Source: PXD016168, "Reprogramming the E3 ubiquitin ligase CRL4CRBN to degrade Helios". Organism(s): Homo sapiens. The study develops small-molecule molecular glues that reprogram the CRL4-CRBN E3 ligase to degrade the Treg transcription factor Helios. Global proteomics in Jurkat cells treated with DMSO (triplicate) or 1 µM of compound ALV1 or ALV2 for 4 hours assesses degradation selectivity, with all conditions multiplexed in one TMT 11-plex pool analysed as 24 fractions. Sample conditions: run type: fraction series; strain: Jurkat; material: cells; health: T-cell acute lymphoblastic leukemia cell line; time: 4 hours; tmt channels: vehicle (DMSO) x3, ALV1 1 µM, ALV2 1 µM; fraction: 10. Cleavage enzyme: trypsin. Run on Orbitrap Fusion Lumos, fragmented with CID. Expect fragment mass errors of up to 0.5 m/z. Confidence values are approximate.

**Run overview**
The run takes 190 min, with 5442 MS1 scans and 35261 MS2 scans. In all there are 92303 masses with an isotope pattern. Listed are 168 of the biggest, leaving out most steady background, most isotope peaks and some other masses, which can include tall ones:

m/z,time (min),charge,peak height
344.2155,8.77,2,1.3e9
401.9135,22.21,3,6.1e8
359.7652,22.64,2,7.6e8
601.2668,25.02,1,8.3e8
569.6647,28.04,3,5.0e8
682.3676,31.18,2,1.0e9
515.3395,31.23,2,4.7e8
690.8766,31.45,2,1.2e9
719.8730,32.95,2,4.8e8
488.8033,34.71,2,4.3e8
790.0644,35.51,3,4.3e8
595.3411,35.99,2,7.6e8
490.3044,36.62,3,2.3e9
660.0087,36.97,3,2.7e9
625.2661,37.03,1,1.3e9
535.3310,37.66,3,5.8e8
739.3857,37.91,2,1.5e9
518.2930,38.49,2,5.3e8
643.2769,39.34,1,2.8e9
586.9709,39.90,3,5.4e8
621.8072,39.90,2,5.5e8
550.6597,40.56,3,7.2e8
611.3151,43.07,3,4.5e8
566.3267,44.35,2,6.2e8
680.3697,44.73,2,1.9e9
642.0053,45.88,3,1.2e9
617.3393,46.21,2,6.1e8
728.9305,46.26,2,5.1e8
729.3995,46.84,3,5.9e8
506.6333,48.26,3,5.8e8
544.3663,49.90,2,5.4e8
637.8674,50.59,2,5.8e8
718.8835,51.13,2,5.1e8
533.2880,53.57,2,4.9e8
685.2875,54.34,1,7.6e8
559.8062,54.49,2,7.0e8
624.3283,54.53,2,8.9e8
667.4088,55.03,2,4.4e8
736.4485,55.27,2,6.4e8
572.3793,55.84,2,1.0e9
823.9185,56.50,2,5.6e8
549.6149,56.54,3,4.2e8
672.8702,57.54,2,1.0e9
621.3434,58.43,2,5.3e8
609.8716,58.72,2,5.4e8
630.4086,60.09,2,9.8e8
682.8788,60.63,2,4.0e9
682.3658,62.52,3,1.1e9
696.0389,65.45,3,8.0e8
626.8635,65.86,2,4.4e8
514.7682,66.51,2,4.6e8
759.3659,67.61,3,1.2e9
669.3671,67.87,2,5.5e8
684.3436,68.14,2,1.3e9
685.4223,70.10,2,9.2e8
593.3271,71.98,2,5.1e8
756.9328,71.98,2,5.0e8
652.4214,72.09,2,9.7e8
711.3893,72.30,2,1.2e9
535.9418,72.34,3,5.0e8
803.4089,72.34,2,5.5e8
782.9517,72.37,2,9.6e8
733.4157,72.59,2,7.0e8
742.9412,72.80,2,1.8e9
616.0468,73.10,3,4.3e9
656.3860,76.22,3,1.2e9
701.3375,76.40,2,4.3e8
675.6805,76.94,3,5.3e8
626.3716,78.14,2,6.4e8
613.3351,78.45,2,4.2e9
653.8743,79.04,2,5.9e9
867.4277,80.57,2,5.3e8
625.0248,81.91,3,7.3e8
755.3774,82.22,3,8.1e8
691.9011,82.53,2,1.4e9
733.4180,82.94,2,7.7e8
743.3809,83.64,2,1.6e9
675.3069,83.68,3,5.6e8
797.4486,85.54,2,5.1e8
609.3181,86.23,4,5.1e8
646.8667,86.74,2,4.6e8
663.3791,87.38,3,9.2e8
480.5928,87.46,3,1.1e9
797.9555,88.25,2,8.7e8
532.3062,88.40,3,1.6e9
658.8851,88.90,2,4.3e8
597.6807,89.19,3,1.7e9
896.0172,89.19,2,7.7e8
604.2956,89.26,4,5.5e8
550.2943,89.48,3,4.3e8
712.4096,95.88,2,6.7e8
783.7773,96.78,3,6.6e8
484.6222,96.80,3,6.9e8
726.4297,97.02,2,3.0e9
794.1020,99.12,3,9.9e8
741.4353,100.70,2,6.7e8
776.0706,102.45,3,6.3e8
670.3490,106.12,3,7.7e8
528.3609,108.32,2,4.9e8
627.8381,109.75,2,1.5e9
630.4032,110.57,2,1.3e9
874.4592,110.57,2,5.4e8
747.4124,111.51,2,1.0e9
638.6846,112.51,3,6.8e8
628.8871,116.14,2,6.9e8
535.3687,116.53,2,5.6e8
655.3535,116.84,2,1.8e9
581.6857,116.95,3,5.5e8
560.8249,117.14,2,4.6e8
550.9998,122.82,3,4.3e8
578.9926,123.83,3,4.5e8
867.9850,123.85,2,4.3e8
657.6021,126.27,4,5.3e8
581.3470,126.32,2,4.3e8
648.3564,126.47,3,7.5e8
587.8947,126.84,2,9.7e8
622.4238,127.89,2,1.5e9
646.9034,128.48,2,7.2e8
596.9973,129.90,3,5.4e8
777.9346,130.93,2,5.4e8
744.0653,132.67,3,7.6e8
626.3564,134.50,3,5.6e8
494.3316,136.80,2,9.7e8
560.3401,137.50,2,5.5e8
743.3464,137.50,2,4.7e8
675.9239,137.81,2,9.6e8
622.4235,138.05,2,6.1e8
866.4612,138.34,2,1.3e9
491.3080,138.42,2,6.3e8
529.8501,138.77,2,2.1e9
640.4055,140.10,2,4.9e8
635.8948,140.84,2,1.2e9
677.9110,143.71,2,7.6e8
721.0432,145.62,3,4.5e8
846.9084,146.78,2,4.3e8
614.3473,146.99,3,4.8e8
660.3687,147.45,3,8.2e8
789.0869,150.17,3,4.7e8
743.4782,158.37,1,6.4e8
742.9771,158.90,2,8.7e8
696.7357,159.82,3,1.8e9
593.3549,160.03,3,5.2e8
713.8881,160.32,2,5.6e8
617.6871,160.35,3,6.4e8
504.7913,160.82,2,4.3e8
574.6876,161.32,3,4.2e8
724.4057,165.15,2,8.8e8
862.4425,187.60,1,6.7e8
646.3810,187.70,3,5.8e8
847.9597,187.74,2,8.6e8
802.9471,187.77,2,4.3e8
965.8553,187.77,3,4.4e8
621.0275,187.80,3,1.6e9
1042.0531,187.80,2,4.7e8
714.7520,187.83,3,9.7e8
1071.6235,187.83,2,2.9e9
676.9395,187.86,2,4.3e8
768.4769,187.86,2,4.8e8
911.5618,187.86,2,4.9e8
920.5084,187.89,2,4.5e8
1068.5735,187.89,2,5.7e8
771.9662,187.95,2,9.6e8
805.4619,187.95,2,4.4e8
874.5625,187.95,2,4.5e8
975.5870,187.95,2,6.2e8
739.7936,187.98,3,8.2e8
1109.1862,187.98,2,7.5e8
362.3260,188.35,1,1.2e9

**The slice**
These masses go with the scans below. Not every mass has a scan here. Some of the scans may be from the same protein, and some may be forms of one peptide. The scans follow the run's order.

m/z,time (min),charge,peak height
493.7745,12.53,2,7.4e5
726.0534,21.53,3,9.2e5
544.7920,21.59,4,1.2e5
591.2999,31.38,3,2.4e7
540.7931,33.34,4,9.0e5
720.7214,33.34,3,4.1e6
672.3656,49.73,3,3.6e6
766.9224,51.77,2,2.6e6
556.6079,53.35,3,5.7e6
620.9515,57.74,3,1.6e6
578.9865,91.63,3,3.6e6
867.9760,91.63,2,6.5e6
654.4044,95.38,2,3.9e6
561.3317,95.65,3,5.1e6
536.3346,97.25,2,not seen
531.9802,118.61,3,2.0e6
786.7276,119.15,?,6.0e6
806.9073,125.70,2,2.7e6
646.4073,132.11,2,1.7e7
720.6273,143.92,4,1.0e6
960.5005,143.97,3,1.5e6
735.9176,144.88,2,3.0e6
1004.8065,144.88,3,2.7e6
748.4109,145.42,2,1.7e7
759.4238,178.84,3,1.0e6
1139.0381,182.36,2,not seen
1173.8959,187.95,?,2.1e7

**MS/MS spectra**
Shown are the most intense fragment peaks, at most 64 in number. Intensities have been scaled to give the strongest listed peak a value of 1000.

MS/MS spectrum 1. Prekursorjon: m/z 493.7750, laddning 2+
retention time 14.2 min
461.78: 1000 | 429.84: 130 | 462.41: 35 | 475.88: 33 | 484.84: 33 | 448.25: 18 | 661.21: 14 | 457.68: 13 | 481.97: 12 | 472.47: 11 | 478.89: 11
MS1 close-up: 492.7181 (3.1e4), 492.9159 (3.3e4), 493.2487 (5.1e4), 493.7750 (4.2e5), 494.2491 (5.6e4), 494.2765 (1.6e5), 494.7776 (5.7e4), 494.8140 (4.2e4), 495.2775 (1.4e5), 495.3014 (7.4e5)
Possible peptides: no reliable match

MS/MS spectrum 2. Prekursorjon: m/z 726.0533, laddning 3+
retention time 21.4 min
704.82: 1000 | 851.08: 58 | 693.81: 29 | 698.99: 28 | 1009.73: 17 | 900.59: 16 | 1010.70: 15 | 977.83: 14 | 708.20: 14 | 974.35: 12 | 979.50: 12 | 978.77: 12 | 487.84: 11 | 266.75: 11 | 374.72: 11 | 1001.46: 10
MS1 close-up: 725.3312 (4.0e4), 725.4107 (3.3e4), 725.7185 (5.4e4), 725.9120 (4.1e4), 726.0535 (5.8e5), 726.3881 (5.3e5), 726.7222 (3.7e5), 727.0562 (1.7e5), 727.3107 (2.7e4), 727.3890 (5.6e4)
Possible peptides:
  (+229.16)-M(+15.99)VPSAAASQNPESEK(+229.16)R [90%]
Annotation: 851.08 [y14^2]

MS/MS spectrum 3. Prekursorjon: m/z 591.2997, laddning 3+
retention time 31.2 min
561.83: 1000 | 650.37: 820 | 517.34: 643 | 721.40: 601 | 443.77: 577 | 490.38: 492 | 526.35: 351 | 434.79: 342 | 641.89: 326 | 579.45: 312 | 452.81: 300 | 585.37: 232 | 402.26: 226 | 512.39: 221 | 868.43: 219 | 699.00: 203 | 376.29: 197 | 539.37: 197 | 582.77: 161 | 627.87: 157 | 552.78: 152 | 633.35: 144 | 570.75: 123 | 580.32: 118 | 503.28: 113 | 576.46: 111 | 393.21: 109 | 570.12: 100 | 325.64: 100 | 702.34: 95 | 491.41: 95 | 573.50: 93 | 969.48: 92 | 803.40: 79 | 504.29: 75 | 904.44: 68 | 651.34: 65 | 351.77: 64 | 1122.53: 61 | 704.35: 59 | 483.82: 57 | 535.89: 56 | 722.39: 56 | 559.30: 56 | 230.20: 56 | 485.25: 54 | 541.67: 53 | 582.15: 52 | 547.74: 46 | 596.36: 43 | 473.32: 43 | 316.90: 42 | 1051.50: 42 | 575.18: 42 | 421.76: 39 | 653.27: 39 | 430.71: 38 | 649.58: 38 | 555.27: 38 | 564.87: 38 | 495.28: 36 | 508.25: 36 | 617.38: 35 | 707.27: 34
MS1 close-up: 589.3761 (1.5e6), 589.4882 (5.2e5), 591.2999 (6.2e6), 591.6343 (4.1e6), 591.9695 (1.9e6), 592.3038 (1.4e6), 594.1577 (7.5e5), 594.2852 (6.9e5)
Possible peptides:
  (+229.16)-DGHYTTFAC(+57.02)NK(+229.16) [99%]
Annotation: 325.64 [y3^2], 351.77 [b4^2], 376.29 [y1], 393.21 [b5-H2O^2], 402.26 [b2], 434.79 [y5^2], 443.77 [b6-H2O^2], 452.81 [b6^2], 473.32 [y2-NH3], 485.25 [y6^2], 490.38 [y2], 491.41 [y2 iso1], 517.34 [b7-H2O^2], 526.35 [b7^2], 535.89 [y7^2], 539.37 [b3], 552.78 [b8-H2O^2], 561.83 [b8^2], 585.37 [p-H2O^3], 617.38 [y8^2], 641.89 [b9^2], 650.37 [y3], 651.34 [y3 iso1], 699.00 [b10^2], 702.34 [b4], 704.35 [y4-NH3], 721.40 [y4], 722.39 [y4 iso1], 803.40 [b5], 868.43 [y5], 904.44 [b6], 969.48 [y6], 1051.50 [b7], 1122.53 [b8]

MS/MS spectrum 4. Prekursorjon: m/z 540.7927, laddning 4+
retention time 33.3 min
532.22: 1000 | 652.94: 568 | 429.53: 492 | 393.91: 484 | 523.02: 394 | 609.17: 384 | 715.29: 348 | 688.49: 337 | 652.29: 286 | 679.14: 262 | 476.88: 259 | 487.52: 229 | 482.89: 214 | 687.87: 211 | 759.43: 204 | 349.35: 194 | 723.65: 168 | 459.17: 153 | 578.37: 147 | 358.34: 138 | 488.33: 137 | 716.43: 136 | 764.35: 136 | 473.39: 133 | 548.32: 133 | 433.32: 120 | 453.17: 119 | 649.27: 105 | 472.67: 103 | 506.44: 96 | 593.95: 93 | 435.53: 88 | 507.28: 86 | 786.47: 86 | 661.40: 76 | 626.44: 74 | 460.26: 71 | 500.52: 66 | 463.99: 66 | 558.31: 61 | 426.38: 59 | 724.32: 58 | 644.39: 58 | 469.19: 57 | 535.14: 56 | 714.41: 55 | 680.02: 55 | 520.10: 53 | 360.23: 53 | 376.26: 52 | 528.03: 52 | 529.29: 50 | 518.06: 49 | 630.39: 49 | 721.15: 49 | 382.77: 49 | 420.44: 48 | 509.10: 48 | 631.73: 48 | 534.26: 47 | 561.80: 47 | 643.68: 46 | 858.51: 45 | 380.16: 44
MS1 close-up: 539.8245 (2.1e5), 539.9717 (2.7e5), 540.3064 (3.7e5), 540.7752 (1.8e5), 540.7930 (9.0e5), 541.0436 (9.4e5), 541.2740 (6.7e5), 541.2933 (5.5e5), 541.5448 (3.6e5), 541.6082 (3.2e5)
Possible peptides:
  (+229.16)-MVPSAAASQNPESEK(+229.16)R [99%]
Annotation: 393.91 [b6^2], 435.53 [y9^3], 459.17 [y10^3], 472.67 [b8^2], 482.89 [y11^3], 506.44 [y12^3], 532.22 [y2], 593.95 [b10^2], 609.17 [y8^2], 652.29 [y9^2], 661.40 [y3], 687.87 [y10^2], 715.29 [b5], 716.43 [b5 iso1], 723.65 [y11^2], 786.47 [b6]

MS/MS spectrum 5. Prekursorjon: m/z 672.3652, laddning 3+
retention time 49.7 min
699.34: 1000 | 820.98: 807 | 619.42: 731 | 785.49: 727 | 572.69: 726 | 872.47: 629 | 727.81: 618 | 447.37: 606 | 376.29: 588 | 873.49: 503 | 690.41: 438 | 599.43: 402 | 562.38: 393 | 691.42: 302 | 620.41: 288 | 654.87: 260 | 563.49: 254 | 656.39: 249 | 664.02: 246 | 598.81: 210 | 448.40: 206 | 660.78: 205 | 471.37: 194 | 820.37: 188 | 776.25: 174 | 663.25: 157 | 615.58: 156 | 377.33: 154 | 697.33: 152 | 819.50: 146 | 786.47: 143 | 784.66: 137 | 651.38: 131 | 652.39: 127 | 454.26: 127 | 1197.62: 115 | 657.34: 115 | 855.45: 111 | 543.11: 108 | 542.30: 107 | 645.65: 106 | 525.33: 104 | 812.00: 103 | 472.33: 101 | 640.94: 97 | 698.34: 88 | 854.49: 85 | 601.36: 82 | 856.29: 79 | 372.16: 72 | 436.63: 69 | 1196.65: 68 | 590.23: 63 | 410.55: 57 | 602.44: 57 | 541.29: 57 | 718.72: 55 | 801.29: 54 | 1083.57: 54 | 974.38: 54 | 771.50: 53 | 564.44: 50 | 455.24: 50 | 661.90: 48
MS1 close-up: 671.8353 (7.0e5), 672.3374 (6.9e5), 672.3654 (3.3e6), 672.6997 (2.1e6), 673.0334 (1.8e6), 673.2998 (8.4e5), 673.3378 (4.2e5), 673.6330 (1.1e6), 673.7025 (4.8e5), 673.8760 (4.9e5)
Possible peptides:
  (+229.16)-AAVGQESPGGLEAGN(+0.98)AK(+229.16) [95%]
Annotation: 372.16 [b2], 376.29 [y1], 377.33 [y1 iso1], 410.55 [y6^2], 447.37 [y2], 448.40 [y2 iso1], 471.37 [b3], 542.30 [b10^2], 562.38 [y3], 572.69 [y10^2], 598.81 [b11^2], 601.36 [y4-H2O], 619.42 [y4], 620.41 [y4 iso1], 656.39 [b5], 657.34 [b5 iso1], 663.25 [b12^2], 690.41 [y5], 699.34 [b13^2], 727.81 [b14^2], 785.49 [b6], 786.47 [b6 iso1], 819.50 [y6], 820.37 [b16^2], 854.49 [b7-H2O], 855.45 [b7-NH3], 856.29 [b7-NH3 iso1], 872.47 [b7], 1083.57 [b10], 1196.65 [b11]

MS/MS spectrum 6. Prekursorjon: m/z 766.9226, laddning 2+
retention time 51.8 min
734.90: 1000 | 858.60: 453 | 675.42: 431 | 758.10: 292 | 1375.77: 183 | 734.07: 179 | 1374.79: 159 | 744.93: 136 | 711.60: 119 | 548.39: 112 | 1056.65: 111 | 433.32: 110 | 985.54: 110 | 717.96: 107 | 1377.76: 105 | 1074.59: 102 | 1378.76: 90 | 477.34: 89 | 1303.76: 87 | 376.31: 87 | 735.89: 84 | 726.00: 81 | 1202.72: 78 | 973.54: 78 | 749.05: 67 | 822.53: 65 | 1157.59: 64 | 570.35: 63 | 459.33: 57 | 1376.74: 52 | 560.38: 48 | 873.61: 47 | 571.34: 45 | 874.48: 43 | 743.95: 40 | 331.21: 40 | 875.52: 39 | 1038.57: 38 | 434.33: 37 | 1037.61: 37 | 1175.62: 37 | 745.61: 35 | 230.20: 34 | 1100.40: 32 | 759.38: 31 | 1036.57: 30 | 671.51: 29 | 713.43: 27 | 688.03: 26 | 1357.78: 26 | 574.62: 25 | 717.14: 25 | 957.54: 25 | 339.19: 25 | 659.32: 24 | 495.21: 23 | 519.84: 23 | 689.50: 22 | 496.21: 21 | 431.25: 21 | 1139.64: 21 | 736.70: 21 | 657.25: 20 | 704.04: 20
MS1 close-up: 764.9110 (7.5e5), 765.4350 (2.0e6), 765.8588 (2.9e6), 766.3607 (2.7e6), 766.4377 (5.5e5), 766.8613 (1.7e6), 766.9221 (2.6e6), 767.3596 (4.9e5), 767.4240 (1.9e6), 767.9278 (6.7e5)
Possible peptides:
  (+229.16)-TQTDFYATK(+229.16) [99%]
Annotation: 331.21 [b1], 376.31 [y1], 431.25 [a2], 477.34 [y2], 548.39 [y3], 560.38 [b3], 675.42 [b4], 711.60 [y4], 758.10 [p-H2O^2], 822.53 [b5], 858.60 [y5], 957.54 [a6], 973.54 [y6], 985.54 [b6], 1038.57 [b7-H2O], 1056.65 [b7 or y7-H2O], 1074.59 [y7], 1139.64 [b8-H2O], 1157.59 [b8], 1202.72 [y8]

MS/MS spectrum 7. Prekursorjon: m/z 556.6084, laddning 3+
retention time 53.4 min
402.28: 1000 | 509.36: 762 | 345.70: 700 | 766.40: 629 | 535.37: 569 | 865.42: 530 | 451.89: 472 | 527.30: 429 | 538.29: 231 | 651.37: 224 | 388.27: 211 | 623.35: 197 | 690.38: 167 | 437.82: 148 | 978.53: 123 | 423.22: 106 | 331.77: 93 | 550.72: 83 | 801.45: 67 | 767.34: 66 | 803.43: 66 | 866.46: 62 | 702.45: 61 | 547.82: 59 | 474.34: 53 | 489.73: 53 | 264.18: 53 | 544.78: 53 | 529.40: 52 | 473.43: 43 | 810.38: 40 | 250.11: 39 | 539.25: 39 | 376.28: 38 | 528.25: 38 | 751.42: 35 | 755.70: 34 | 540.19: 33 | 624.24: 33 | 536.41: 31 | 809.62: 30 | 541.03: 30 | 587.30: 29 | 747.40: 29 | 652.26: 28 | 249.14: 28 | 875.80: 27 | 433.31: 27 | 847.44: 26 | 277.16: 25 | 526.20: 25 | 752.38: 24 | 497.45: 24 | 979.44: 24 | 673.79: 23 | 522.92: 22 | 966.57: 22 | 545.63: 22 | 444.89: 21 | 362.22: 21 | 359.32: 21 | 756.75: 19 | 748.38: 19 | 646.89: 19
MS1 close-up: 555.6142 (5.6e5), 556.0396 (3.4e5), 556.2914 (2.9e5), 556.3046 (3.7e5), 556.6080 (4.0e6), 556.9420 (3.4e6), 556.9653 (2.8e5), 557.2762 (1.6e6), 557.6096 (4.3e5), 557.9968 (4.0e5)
Possible peptides:
  (+229.16)-C(+57.02)HYLVDLDTM(+15.99)R [99%]
Annotation: 264.18 [b2^2], 345.70 [b3^2], 362.22 [a1], 402.28 [b4^2], 423.22 [y3], 433.31 [y7^2], 451.89 [b5^2], 509.36 [b6^2], 527.30 [b2], 528.25 [b2 iso1], 538.29 [y4], 539.25 [y4 iso1], 550.72 [p-H2O^3], 623.35 [b8^2], 651.37 [y5], 652.26 [y5 iso1], 690.38 [b3], 747.40 [b10^2], 766.40 [y6], 767.34 [y6 iso1], 803.43 [b4], 847.44 [y7-H2O], 865.42 [y7], 866.46 [y7 iso1], 978.53 [y8], 979.44 [y8 iso1]

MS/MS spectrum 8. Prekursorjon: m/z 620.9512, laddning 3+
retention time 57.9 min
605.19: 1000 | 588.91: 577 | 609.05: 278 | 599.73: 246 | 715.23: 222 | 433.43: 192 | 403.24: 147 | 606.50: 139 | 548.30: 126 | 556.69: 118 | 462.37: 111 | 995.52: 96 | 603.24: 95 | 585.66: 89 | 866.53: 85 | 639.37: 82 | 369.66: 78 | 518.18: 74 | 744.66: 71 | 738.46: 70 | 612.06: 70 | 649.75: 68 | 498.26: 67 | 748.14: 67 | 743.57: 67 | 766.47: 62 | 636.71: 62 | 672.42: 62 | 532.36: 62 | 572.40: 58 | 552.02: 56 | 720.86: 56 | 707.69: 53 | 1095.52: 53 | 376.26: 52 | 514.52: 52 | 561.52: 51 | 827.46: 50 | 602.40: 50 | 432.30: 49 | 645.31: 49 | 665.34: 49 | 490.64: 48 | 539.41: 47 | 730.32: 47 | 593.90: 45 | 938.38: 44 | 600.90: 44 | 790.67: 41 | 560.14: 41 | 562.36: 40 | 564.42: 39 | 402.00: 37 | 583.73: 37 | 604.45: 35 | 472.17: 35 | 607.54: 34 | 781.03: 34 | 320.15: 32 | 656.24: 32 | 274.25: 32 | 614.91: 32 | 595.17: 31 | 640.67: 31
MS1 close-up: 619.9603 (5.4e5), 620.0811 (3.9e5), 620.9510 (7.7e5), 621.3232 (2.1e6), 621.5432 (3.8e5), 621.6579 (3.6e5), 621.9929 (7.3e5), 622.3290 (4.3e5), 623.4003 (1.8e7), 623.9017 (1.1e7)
Possible peptides:
  (+229.16)-DFM(+15.99)VQGGDFSEGNGR [99%]
Annotation: 403.24 [y4], 462.37 [b6^2], 498.26 [y10^2], 532.36 [y5], 548.30 [b8^2], 639.37 [b3], 665.34 [b10^2], 738.46 [b4], 766.47 [y7], 866.53 [b5], 938.38 [y9], 995.52 [y10], 1095.52 [b8]

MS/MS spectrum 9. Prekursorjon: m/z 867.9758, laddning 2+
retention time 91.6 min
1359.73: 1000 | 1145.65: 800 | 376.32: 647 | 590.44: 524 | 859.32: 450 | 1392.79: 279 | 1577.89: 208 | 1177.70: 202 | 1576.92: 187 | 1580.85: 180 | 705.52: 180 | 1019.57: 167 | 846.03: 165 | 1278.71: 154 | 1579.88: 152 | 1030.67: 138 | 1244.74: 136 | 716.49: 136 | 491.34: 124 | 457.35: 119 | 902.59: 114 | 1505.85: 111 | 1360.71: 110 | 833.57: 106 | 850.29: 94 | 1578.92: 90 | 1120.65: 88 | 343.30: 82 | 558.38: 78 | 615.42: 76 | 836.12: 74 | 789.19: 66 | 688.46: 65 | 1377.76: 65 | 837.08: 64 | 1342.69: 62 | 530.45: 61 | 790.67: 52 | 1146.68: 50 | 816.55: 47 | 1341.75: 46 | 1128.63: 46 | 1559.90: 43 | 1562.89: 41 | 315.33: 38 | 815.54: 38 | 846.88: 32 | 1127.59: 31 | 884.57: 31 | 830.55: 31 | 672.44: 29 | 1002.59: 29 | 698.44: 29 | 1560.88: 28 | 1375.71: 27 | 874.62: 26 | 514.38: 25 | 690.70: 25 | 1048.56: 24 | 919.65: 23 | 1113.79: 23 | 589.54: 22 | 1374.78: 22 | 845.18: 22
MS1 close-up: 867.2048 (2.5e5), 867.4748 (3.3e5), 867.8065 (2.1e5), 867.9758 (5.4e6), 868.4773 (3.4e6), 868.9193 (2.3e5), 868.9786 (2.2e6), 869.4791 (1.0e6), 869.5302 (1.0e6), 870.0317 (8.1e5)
Possible peptides:
  (+229.16)-LNTGTWQDVDK(+229.16) [99%]
Annotation: 315.33 [a1], 343.30 [b1], 376.32 [y1], 457.35 [b2], 491.34 [y2], 530.45 [a3], 558.38 [b3], 589.54 [y8^2], 590.44 [y3], 615.42 [b4], 698.44 [b5-H2O], 705.52 [y4], 716.49 [b5], 815.54 [y5-H2O], 816.55 [y5-NH3], 833.57 [y5], 859.32 [p-H2O^2], 874.62 [a6], 884.57 [b6-H2O], 902.59 [b6], 1019.57 [y6], 1030.67 [b7], 1120.65 [y7], 1127.59 [b8-H2O], 1128.63 [b8-NH3], 1145.65 [b8], 1146.68 [b8 iso1], 1177.70 [y8], 1244.74 [b9], 1278.71 [y9], 1341.75 [b10-H2O], 1342.69 [b10-NH3], 1359.73 [b10], 1360.71 [b10 iso1], 1374.78 [y10-H2O], 1375.71 [y10-NH3], 1392.79 [y10]

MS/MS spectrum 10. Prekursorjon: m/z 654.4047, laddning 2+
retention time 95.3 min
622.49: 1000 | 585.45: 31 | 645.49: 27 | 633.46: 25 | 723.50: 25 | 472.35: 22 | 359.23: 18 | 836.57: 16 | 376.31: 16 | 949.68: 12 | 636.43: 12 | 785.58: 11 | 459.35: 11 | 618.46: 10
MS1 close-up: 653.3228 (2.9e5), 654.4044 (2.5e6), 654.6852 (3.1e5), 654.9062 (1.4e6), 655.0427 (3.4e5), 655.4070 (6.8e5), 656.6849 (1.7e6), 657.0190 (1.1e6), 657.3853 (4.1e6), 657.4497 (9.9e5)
Possible peptides:
  (+229.16)-EIISLM(+15.99)K(+229.16) [90%]
Annotation: 376.31 [y1], 472.35 [b2], 585.45 [b3], 618.46 [y3-H2O], 636.43 [y3], 645.49 [p-H2O^2], 723.50 [y4], 785.58 [b5]

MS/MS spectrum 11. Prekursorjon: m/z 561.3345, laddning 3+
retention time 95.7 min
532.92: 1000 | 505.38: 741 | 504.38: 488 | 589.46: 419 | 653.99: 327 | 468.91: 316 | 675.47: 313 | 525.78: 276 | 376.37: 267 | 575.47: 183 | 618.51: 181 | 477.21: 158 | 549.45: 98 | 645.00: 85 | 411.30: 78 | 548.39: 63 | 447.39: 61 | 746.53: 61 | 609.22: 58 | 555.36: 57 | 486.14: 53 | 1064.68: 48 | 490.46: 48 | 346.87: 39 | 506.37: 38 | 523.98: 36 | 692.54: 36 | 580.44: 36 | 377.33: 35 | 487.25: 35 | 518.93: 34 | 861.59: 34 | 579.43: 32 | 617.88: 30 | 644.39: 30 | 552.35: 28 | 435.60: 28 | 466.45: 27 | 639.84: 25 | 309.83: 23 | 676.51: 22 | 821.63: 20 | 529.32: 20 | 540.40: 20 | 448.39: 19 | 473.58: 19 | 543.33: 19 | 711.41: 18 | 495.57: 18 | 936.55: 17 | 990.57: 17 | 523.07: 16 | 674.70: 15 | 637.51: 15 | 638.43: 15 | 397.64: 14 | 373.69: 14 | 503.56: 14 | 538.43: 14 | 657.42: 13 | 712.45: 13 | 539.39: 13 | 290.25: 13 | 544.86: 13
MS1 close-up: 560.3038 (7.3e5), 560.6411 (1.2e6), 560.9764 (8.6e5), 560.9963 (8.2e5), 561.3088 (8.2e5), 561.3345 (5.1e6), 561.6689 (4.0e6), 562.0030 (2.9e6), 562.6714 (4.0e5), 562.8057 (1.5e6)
Possible peptides:
  (+229.16)-VHLLEDAGIEK(+229.16) [99%]
Annotation: 309.83 [y3^2], 346.87 [b4^2], 376.37 [y1], 377.33 [y1 iso1], 411.30 [b5^2], 466.45 [b2], 468.91 [b6^2], 504.38 [b7^2], 505.38 [y2], 506.37 [y2 iso1], 523.98 [b8-H2O^2], 532.92 [b8^2], 552.35 [y8^2], 579.43 [b3], 580.44 [b9-H2O^2], 589.46 [b9^2], 618.51 [y3], 645.00 [b10-H2O^2], 653.99 [b10^2], 675.47 [y4], 676.51 [y4 iso1], 692.54 [b4], 746.53 [y5], 821.63 [b5], 861.59 [y6], 936.55 [b6], 990.57 [y7], 1064.68 [b8]

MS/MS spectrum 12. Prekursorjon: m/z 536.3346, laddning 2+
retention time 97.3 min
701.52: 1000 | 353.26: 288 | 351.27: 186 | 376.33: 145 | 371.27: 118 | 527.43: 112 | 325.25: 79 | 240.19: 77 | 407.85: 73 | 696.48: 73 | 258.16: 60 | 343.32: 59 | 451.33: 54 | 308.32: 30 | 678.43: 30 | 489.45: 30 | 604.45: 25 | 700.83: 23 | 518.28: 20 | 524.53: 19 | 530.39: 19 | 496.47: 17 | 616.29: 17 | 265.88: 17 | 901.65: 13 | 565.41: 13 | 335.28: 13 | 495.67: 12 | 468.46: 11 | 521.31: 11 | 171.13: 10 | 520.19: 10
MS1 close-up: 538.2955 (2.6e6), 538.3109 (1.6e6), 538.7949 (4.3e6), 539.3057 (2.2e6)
Possible peptides:
  GLSLPDIK(+229.16) [99%]
Annotation: 171.13 [b2], 240.19 [b3-H2O], 258.16 [b3], 343.32 [a4], 351.27 [y4^2], 353.26 [b4-H2O], 371.27 [b4], 376.33 [y1], 407.85 [y5^2], 489.45 [y2], 527.43 [p-H2O^2], 565.41 [b6-H2O], 604.45 [y3], 678.43 [b7-H2O], 696.48 [b7], 701.52 [y4]

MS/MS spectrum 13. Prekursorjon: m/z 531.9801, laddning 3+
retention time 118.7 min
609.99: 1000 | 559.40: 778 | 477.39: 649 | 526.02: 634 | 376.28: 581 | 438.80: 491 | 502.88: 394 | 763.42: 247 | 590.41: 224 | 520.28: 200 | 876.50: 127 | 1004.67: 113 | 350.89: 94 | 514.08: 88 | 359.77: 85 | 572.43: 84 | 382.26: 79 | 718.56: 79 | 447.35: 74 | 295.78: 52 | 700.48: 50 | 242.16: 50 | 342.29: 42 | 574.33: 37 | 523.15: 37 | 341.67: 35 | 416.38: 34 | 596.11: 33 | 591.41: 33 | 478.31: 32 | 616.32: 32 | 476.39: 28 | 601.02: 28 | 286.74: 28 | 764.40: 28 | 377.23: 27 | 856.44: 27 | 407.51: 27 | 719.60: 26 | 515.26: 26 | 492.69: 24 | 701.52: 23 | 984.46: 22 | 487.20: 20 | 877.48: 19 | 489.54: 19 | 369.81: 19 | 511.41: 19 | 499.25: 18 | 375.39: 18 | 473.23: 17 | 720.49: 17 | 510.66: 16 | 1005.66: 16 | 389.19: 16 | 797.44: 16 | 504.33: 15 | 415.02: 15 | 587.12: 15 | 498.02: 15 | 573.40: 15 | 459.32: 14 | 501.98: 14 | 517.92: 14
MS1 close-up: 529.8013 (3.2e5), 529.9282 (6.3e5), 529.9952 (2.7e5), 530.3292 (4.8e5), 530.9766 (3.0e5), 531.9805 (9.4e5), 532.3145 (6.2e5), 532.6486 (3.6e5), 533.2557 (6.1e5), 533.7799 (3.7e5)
Possible peptides:
  (+229.16)-EQEFLQLTK(+229.16) [99%]
Annotation: 295.78 [y3^2], 350.89 [y4-H2O^2], 359.77 [y4^2], 376.28 [y1], 377.23 [y1 iso1], 382.26 [b4^2], 416.38 [y5^2], 438.80 [b5^2], 477.39 [y2], 478.31 [y2 iso1], 487.20 [b2], 502.88 [b6^2], 526.02 [p-H2O^3], 559.40 [b7^2], 572.43 [y3-H2O], 573.40 [y3-H2O iso1], 590.41 [y3], 591.41 [y3 iso1], 609.99 [b8^2], 616.32 [b3], 700.48 [y4-H2O], 718.56 [y4], 719.60 [y4 iso1], 763.42 [b4], 764.40 [b4 iso1], 876.50 [b5], 877.48 [b5 iso1], 1004.67 [b6], 1005.66 [b6 iso1]

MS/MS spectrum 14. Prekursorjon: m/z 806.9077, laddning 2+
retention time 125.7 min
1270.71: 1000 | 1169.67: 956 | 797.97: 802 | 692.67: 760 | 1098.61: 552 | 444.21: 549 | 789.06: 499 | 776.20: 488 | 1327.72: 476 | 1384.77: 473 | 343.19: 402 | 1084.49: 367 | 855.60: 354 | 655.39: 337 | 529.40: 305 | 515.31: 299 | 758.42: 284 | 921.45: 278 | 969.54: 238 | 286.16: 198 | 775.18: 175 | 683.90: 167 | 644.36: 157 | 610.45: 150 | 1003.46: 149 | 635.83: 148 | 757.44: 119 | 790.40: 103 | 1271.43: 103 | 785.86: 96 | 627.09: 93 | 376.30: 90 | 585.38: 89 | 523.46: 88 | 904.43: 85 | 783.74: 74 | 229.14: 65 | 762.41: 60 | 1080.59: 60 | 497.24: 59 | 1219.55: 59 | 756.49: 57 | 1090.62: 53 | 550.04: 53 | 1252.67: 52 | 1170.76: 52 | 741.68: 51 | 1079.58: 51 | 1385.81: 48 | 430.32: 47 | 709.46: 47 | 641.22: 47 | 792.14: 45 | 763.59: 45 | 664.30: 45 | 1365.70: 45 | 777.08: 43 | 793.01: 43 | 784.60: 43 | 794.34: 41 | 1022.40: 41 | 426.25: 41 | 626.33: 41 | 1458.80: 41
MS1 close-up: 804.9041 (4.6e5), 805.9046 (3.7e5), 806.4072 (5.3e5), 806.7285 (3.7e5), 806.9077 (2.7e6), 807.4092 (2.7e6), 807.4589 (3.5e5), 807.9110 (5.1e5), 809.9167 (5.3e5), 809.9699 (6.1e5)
Possible peptides: unassigned

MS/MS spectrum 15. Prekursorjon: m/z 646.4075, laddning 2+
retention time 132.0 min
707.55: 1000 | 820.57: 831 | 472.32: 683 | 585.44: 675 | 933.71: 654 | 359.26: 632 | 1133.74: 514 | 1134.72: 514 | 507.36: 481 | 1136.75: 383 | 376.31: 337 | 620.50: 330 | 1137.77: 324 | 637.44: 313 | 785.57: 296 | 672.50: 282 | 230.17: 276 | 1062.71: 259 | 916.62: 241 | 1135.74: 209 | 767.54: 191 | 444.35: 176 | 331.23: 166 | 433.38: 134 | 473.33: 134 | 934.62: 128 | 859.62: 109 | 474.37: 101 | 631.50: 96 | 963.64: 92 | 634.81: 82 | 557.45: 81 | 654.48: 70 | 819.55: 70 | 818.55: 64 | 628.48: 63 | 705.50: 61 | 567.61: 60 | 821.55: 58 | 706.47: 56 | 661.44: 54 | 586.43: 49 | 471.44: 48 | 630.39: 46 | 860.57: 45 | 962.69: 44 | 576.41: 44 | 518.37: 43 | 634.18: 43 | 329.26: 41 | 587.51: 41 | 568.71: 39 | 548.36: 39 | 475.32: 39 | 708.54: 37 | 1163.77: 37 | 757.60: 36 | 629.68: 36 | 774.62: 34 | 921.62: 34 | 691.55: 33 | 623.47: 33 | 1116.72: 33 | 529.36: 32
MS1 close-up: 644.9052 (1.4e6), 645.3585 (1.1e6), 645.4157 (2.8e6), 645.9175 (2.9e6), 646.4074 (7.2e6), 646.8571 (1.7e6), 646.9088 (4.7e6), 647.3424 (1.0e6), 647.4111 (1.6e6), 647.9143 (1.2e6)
Relative to scan 10, the neutral mass is about 15.99 Da lighter. Shared peaks include that scan's b2, b3, b5 and y1. Shifted by that mass: scan 10's y3 to 620.50, y4 to 707.55.
Possible peptides:
  (+229.16)-EIISLMK(+229.16) [99%]
Annotation: 331.23 [a1], 359.26 [b1], 376.31 [y1], 444.35 [a2], 472.32 [b2], 473.33 [b2 iso1], 507.36 [y2], 557.45 [a3], 585.44 [b3], 586.43 [b3 iso1], 620.50 [y3], 637.44 [p-H2O^2], 654.48 [b4-H2O], 672.50 [b4], 707.55 [y4], 708.54 [y4 iso1], 757.60 [a5], 767.54 [b5-H2O], 785.57 [b5], 820.57 [y5], 821.55 [y5 iso1], 916.62 [b6], 933.71 [y6], 934.62 [y6 iso1]

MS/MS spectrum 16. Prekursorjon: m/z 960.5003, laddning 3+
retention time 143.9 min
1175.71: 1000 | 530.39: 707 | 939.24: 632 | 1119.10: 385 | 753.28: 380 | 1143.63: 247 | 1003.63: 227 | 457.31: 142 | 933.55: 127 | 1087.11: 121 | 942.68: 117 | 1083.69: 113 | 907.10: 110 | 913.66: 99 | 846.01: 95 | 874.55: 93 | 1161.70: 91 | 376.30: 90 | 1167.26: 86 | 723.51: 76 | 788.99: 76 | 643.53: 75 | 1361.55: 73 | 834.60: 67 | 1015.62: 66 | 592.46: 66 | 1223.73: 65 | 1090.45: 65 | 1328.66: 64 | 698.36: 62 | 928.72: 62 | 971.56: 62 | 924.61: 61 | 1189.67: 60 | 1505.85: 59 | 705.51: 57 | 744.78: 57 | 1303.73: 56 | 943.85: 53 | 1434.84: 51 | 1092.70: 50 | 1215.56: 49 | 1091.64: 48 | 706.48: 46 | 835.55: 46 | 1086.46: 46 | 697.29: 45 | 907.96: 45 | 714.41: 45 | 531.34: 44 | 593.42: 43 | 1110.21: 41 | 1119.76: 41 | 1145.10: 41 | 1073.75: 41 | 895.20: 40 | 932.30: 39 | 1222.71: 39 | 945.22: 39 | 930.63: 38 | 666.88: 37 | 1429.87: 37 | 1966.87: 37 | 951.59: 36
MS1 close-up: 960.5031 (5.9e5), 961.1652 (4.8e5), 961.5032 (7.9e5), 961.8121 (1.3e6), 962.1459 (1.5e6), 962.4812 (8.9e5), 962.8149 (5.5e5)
Possible peptides:
  (+229.16)-K(+229.16)NPDGTM(+15.99)NLMNWEC(+57.02)AIPGK(+229.16) [98%]
Annotation: 376.30 [y1], 457.31 [b4^2], 530.39 [y3], 531.34 [y3 iso1], 643.53 [y4], 666.88 [b8^2], 723.51 [b9^2], 788.99 [b10^2], 846.01 [b11^2], 874.55 [y6], 913.66 [b4], 939.24 [b12^2], 942.68 [a5], 1003.63 [y7], 1083.69 [b14^2], 1110.21 [b15-H2O^2], 1119.10 [b15^2], 1175.71 [b16^2], 1189.67 [y8], 1303.73 [y9], 1434.84 [y10], 1966.87 [y15]

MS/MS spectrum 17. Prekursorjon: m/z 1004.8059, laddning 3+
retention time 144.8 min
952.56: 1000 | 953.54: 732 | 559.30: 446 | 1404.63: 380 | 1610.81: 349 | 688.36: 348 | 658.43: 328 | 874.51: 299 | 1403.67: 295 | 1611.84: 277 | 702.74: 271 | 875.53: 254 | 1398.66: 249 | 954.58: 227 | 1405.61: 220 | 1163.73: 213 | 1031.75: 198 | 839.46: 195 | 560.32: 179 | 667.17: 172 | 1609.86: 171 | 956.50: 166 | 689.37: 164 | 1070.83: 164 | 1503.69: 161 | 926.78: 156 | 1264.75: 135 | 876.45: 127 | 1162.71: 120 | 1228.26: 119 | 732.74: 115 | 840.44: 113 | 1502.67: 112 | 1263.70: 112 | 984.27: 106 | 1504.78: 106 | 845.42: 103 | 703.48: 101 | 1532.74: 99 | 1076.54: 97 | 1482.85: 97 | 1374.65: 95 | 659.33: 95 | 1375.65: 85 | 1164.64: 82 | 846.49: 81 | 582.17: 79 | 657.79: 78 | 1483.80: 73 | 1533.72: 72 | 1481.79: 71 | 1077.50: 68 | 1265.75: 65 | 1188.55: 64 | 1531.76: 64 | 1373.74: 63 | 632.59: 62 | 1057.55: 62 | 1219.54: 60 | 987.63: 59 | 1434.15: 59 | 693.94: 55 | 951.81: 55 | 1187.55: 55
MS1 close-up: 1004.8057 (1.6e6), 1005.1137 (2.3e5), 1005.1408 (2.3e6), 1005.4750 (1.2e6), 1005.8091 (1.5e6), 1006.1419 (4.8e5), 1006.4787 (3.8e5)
Possible peptides:
  (+229.16)-EESTYLPLTSMQPTEAMGEEPSRAE [90%]
Annotation: 559.30 [y5], 560.32 [y5 iso1], 632.59 [b9^2], 658.43 [b4-H2O], 659.33 [b4-H2O iso1], 688.36 [y6], 689.37 [y6 iso1], 702.74 [y13^2], 839.46 [b5], 840.44 [b5 iso1], 874.51 [y8], 952.56 [b6], 953.54 [b6 iso1], 1076.54 [y10], 1077.50 [y10 iso1], 1162.71 [b8], 1187.55 [y11-H2O], 1188.55 [y11-NH3], 1219.54 [y22^2], 1263.70 [b9], 1403.67 [y13], 1481.79 [b11], 1531.76 [y14], 1609.86 [b12]

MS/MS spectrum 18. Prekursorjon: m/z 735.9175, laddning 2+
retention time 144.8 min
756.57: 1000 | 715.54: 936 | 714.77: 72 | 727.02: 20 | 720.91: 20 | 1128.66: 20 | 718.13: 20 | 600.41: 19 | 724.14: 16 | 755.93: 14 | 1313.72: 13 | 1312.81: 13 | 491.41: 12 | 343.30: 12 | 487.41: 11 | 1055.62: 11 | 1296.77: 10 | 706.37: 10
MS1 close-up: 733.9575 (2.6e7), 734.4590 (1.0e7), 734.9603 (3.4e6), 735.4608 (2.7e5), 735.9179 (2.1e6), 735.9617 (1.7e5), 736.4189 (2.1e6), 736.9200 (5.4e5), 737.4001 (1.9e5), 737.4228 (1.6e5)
Possible peptides:
  (+229.16)-LGSLDPGWLQR [99%]
Annotation: 343.30 [b1], 600.41 [b4], 715.54 [b5], 727.02 [p-H2O^2], 756.57 [y6], 1055.62 [b8], 1296.77 [b10]

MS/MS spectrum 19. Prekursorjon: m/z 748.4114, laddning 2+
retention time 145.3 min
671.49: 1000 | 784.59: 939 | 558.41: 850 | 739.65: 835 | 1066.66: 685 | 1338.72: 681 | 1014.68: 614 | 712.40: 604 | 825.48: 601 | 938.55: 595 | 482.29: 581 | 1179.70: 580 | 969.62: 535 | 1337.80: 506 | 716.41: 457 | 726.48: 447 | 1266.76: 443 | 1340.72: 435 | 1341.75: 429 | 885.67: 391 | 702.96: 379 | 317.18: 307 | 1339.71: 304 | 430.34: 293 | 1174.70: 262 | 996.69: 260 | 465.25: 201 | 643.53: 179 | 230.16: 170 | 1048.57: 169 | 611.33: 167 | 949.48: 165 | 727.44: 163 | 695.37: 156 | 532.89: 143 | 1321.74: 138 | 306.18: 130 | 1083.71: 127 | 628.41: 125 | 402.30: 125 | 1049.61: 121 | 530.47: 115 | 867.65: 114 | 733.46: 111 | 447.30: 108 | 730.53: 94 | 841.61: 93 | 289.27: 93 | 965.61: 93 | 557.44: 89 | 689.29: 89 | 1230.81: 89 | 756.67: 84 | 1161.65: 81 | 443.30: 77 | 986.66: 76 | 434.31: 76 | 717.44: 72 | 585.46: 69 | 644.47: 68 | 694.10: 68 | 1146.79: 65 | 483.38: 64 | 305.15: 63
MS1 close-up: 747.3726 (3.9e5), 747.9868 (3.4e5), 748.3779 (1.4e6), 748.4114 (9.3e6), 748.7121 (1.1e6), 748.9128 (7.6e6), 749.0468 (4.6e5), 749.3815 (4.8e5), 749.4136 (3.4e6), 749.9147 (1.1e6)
Possible peptides: unassigned

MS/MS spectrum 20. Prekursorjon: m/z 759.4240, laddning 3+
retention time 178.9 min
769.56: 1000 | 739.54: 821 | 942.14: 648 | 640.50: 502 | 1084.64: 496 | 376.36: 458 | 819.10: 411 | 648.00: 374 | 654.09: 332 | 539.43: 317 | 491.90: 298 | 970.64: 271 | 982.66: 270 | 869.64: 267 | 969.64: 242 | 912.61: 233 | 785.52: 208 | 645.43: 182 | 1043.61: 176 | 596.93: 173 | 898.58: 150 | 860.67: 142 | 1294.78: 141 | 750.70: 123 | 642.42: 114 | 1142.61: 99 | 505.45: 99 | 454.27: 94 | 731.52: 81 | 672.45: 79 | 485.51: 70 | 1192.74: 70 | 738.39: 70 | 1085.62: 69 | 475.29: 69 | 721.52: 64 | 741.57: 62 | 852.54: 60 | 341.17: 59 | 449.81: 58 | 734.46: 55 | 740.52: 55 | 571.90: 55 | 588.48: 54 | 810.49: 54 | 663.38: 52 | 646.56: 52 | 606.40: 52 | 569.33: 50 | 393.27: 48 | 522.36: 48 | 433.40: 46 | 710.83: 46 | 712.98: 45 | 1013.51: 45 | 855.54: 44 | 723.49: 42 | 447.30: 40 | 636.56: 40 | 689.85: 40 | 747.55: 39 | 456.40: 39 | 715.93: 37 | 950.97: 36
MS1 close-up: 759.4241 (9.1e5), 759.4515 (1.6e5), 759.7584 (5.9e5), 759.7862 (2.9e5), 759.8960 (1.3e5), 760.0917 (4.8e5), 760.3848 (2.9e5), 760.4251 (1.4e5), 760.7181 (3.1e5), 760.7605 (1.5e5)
Possible peptides:
  (+229.16)-DVNNILADPENIVTYK(+229.16) [99%]
Annotation: 376.36 [y1], 522.36 [y2-NH3], 539.43 [y2], 596.93 [y8^2], 640.50 [y3], 645.43 [y9-H2O^2], 654.09 [y9^2], 672.45 [b4], 689.85 [y10^2], 712.98 [b11^2], 721.52 [y4-H2O], 739.54 [y4], 740.52 [y4 iso1], 769.56 [b12^2], 785.52 [b5], 819.10 [b13^2], 852.54 [y5], 869.64 [b14^2], 898.58 [b6], 942.14 [b15-H2O^2], 969.64 [b7], 1084.64 [b8], 1085.62 [b8 iso1], 1192.74 [y8]

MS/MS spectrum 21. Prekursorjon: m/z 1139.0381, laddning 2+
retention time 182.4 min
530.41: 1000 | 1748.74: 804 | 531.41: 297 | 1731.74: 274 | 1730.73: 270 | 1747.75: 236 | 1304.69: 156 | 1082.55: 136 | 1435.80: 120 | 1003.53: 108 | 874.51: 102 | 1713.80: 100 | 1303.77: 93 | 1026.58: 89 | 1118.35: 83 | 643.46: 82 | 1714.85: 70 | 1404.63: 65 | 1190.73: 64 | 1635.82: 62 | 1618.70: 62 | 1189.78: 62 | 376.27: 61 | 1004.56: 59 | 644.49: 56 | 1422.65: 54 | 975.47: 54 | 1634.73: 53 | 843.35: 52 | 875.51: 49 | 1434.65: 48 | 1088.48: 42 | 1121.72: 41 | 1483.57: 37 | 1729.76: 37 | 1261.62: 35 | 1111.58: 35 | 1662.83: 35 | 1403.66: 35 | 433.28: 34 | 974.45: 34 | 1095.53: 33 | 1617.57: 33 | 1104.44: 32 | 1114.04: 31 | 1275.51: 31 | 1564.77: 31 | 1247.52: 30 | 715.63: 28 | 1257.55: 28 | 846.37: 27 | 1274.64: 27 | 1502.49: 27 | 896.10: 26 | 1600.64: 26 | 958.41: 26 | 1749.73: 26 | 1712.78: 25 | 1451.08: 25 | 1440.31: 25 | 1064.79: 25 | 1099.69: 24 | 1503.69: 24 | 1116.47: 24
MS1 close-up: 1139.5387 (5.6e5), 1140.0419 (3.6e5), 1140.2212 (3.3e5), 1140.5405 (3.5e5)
Relative to scan 16, this peptide measures about 602.42 Da lighter. Recurring here: scan 16's y1, y3, y4, y6, y7, y8, y9 and y10.
Possible peptides:
  NPDGTMNLMNWEC(+57.02)AIPGK(+229.16) [99%]
Annotation: 376.27 [y1], 433.28 [y2], 530.41 [y3], 531.41 [y3 iso1], 643.46 [y4], 843.35 [b8], 874.51 [y6], 875.51 [y6 iso1], 974.45 [b9], 1003.53 [y7], 1004.56 [y7 iso1], 1088.48 [b10], 1189.78 [y8], 1257.55 [b11-NH3], 1274.64 [b11], 1303.77 [y9], 1403.66 [b12], 1434.65 [y10], 1617.57 [b14-NH3], 1634.73 [b14], 1635.82 [b14 iso1], 1729.76 [b15-H2O], 1730.73 [b15-NH3], 1731.74 [b15-NH3 iso1], 1747.75 [b15]

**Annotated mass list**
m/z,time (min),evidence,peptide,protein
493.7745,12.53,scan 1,unlabelled,-
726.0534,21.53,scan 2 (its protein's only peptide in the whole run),(+229.16)-M(+15.99)VPSAAASQNPESEK(+229.16)R,FAM111A (rests on one peptide)
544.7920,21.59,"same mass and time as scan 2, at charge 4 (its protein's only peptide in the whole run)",(+229.16)-M(+15.99)VPSAAASQNPESEK(+229.16)R,FAM111A (rests on one peptide)
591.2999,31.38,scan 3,(+229.16)-DGHYTTFAC(+57.02)NK(+229.16),USP11
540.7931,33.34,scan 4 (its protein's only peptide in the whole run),(+229.16)-MVPSAAASQNPESEK(+229.16)R,FAM111A (rests on one peptide)
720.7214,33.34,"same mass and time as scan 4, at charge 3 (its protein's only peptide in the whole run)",(+229.16)-MVPSAAASQNPESEK(+229.16)R,FAM111A (rests on one peptide)
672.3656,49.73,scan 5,(+229.16)-AAVGQESPGGLEAGN(+0.98)AK(+229.16),PDS5A
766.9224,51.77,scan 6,(+229.16)-TQTDFYATK(+229.16),KIAA0586
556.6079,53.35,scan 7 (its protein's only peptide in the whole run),(+229.16)-C(+57.02)HYLVDLDTM(+15.99)R,ALG9 (rests on one peptide)
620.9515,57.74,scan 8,(+229.16)-DFM(+15.99)VQGGDFSEGNGR,PPIG
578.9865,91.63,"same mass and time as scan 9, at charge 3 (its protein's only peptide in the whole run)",(+229.16)-LNTGTWQDVDK(+229.16),KDM8 (rests on one peptide)
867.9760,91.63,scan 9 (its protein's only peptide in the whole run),(+229.16)-LNTGTWQDVDK(+229.16),KDM8 (rests on one peptide)
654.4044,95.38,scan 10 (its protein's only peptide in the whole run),(+229.16)-EIISLM(+15.99)K(+229.16),RIPK1 (rests on one peptide)
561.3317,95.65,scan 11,(+229.16)-VHLLEDAGIEK(+229.16),KIAA0586
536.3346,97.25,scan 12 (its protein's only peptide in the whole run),GLSLPDIK(+229.16),RGS14 (rests on one peptide)
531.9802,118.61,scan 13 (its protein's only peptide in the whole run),(+229.16)-EQEFLQLTK(+229.16),KBTBD8 (rests on one peptide)
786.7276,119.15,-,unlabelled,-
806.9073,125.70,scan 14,unlabelled,-
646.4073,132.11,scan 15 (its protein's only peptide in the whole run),(+229.16)-EIISLMK(+229.16),RIPK1 (rests on one peptide)
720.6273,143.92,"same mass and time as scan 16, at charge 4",(+229.16)-K(+229.16)NPDGTM(+15.99)NLMNWEC(+57.02)AIPGK(+229.16),UBE2I
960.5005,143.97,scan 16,(+229.16)-K(+229.16)NPDGTM(+15.99)NLMNWEC(+57.02)AIPGK(+229.16),UBE2I
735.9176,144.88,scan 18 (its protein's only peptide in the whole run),(+229.16)-LGSLDPGWLQR,RECQL4 (rests on one peptide)
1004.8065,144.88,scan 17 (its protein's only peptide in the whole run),(+229.16)-EESTYLPLTSMQPTEAMGEEPSRAE,ICAM3 (rests on one peptide)
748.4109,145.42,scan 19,unlabelled,-
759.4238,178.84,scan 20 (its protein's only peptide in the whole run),(+229.16)-DVNNILADPENIVTYK(+229.16),ZGRF1 (rests on one peptide)
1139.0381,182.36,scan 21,NPDGTMNLMNWEC(+57.02)AIPGK(+229.16),UBE2I
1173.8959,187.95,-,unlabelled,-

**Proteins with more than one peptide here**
- Scans 6 and 11: 2 peptides of Protein TALPID3 (KIAA0586, Q9BVV6). These scans cover residues 134-144 and 680-688 of its 1533 residues.
- Scans 16 and 21: 2 peptides of SUMO-conjugating enzyme UBC9 (UBE2I, P63279). These scans cover residues 30-48 of its 158 residues.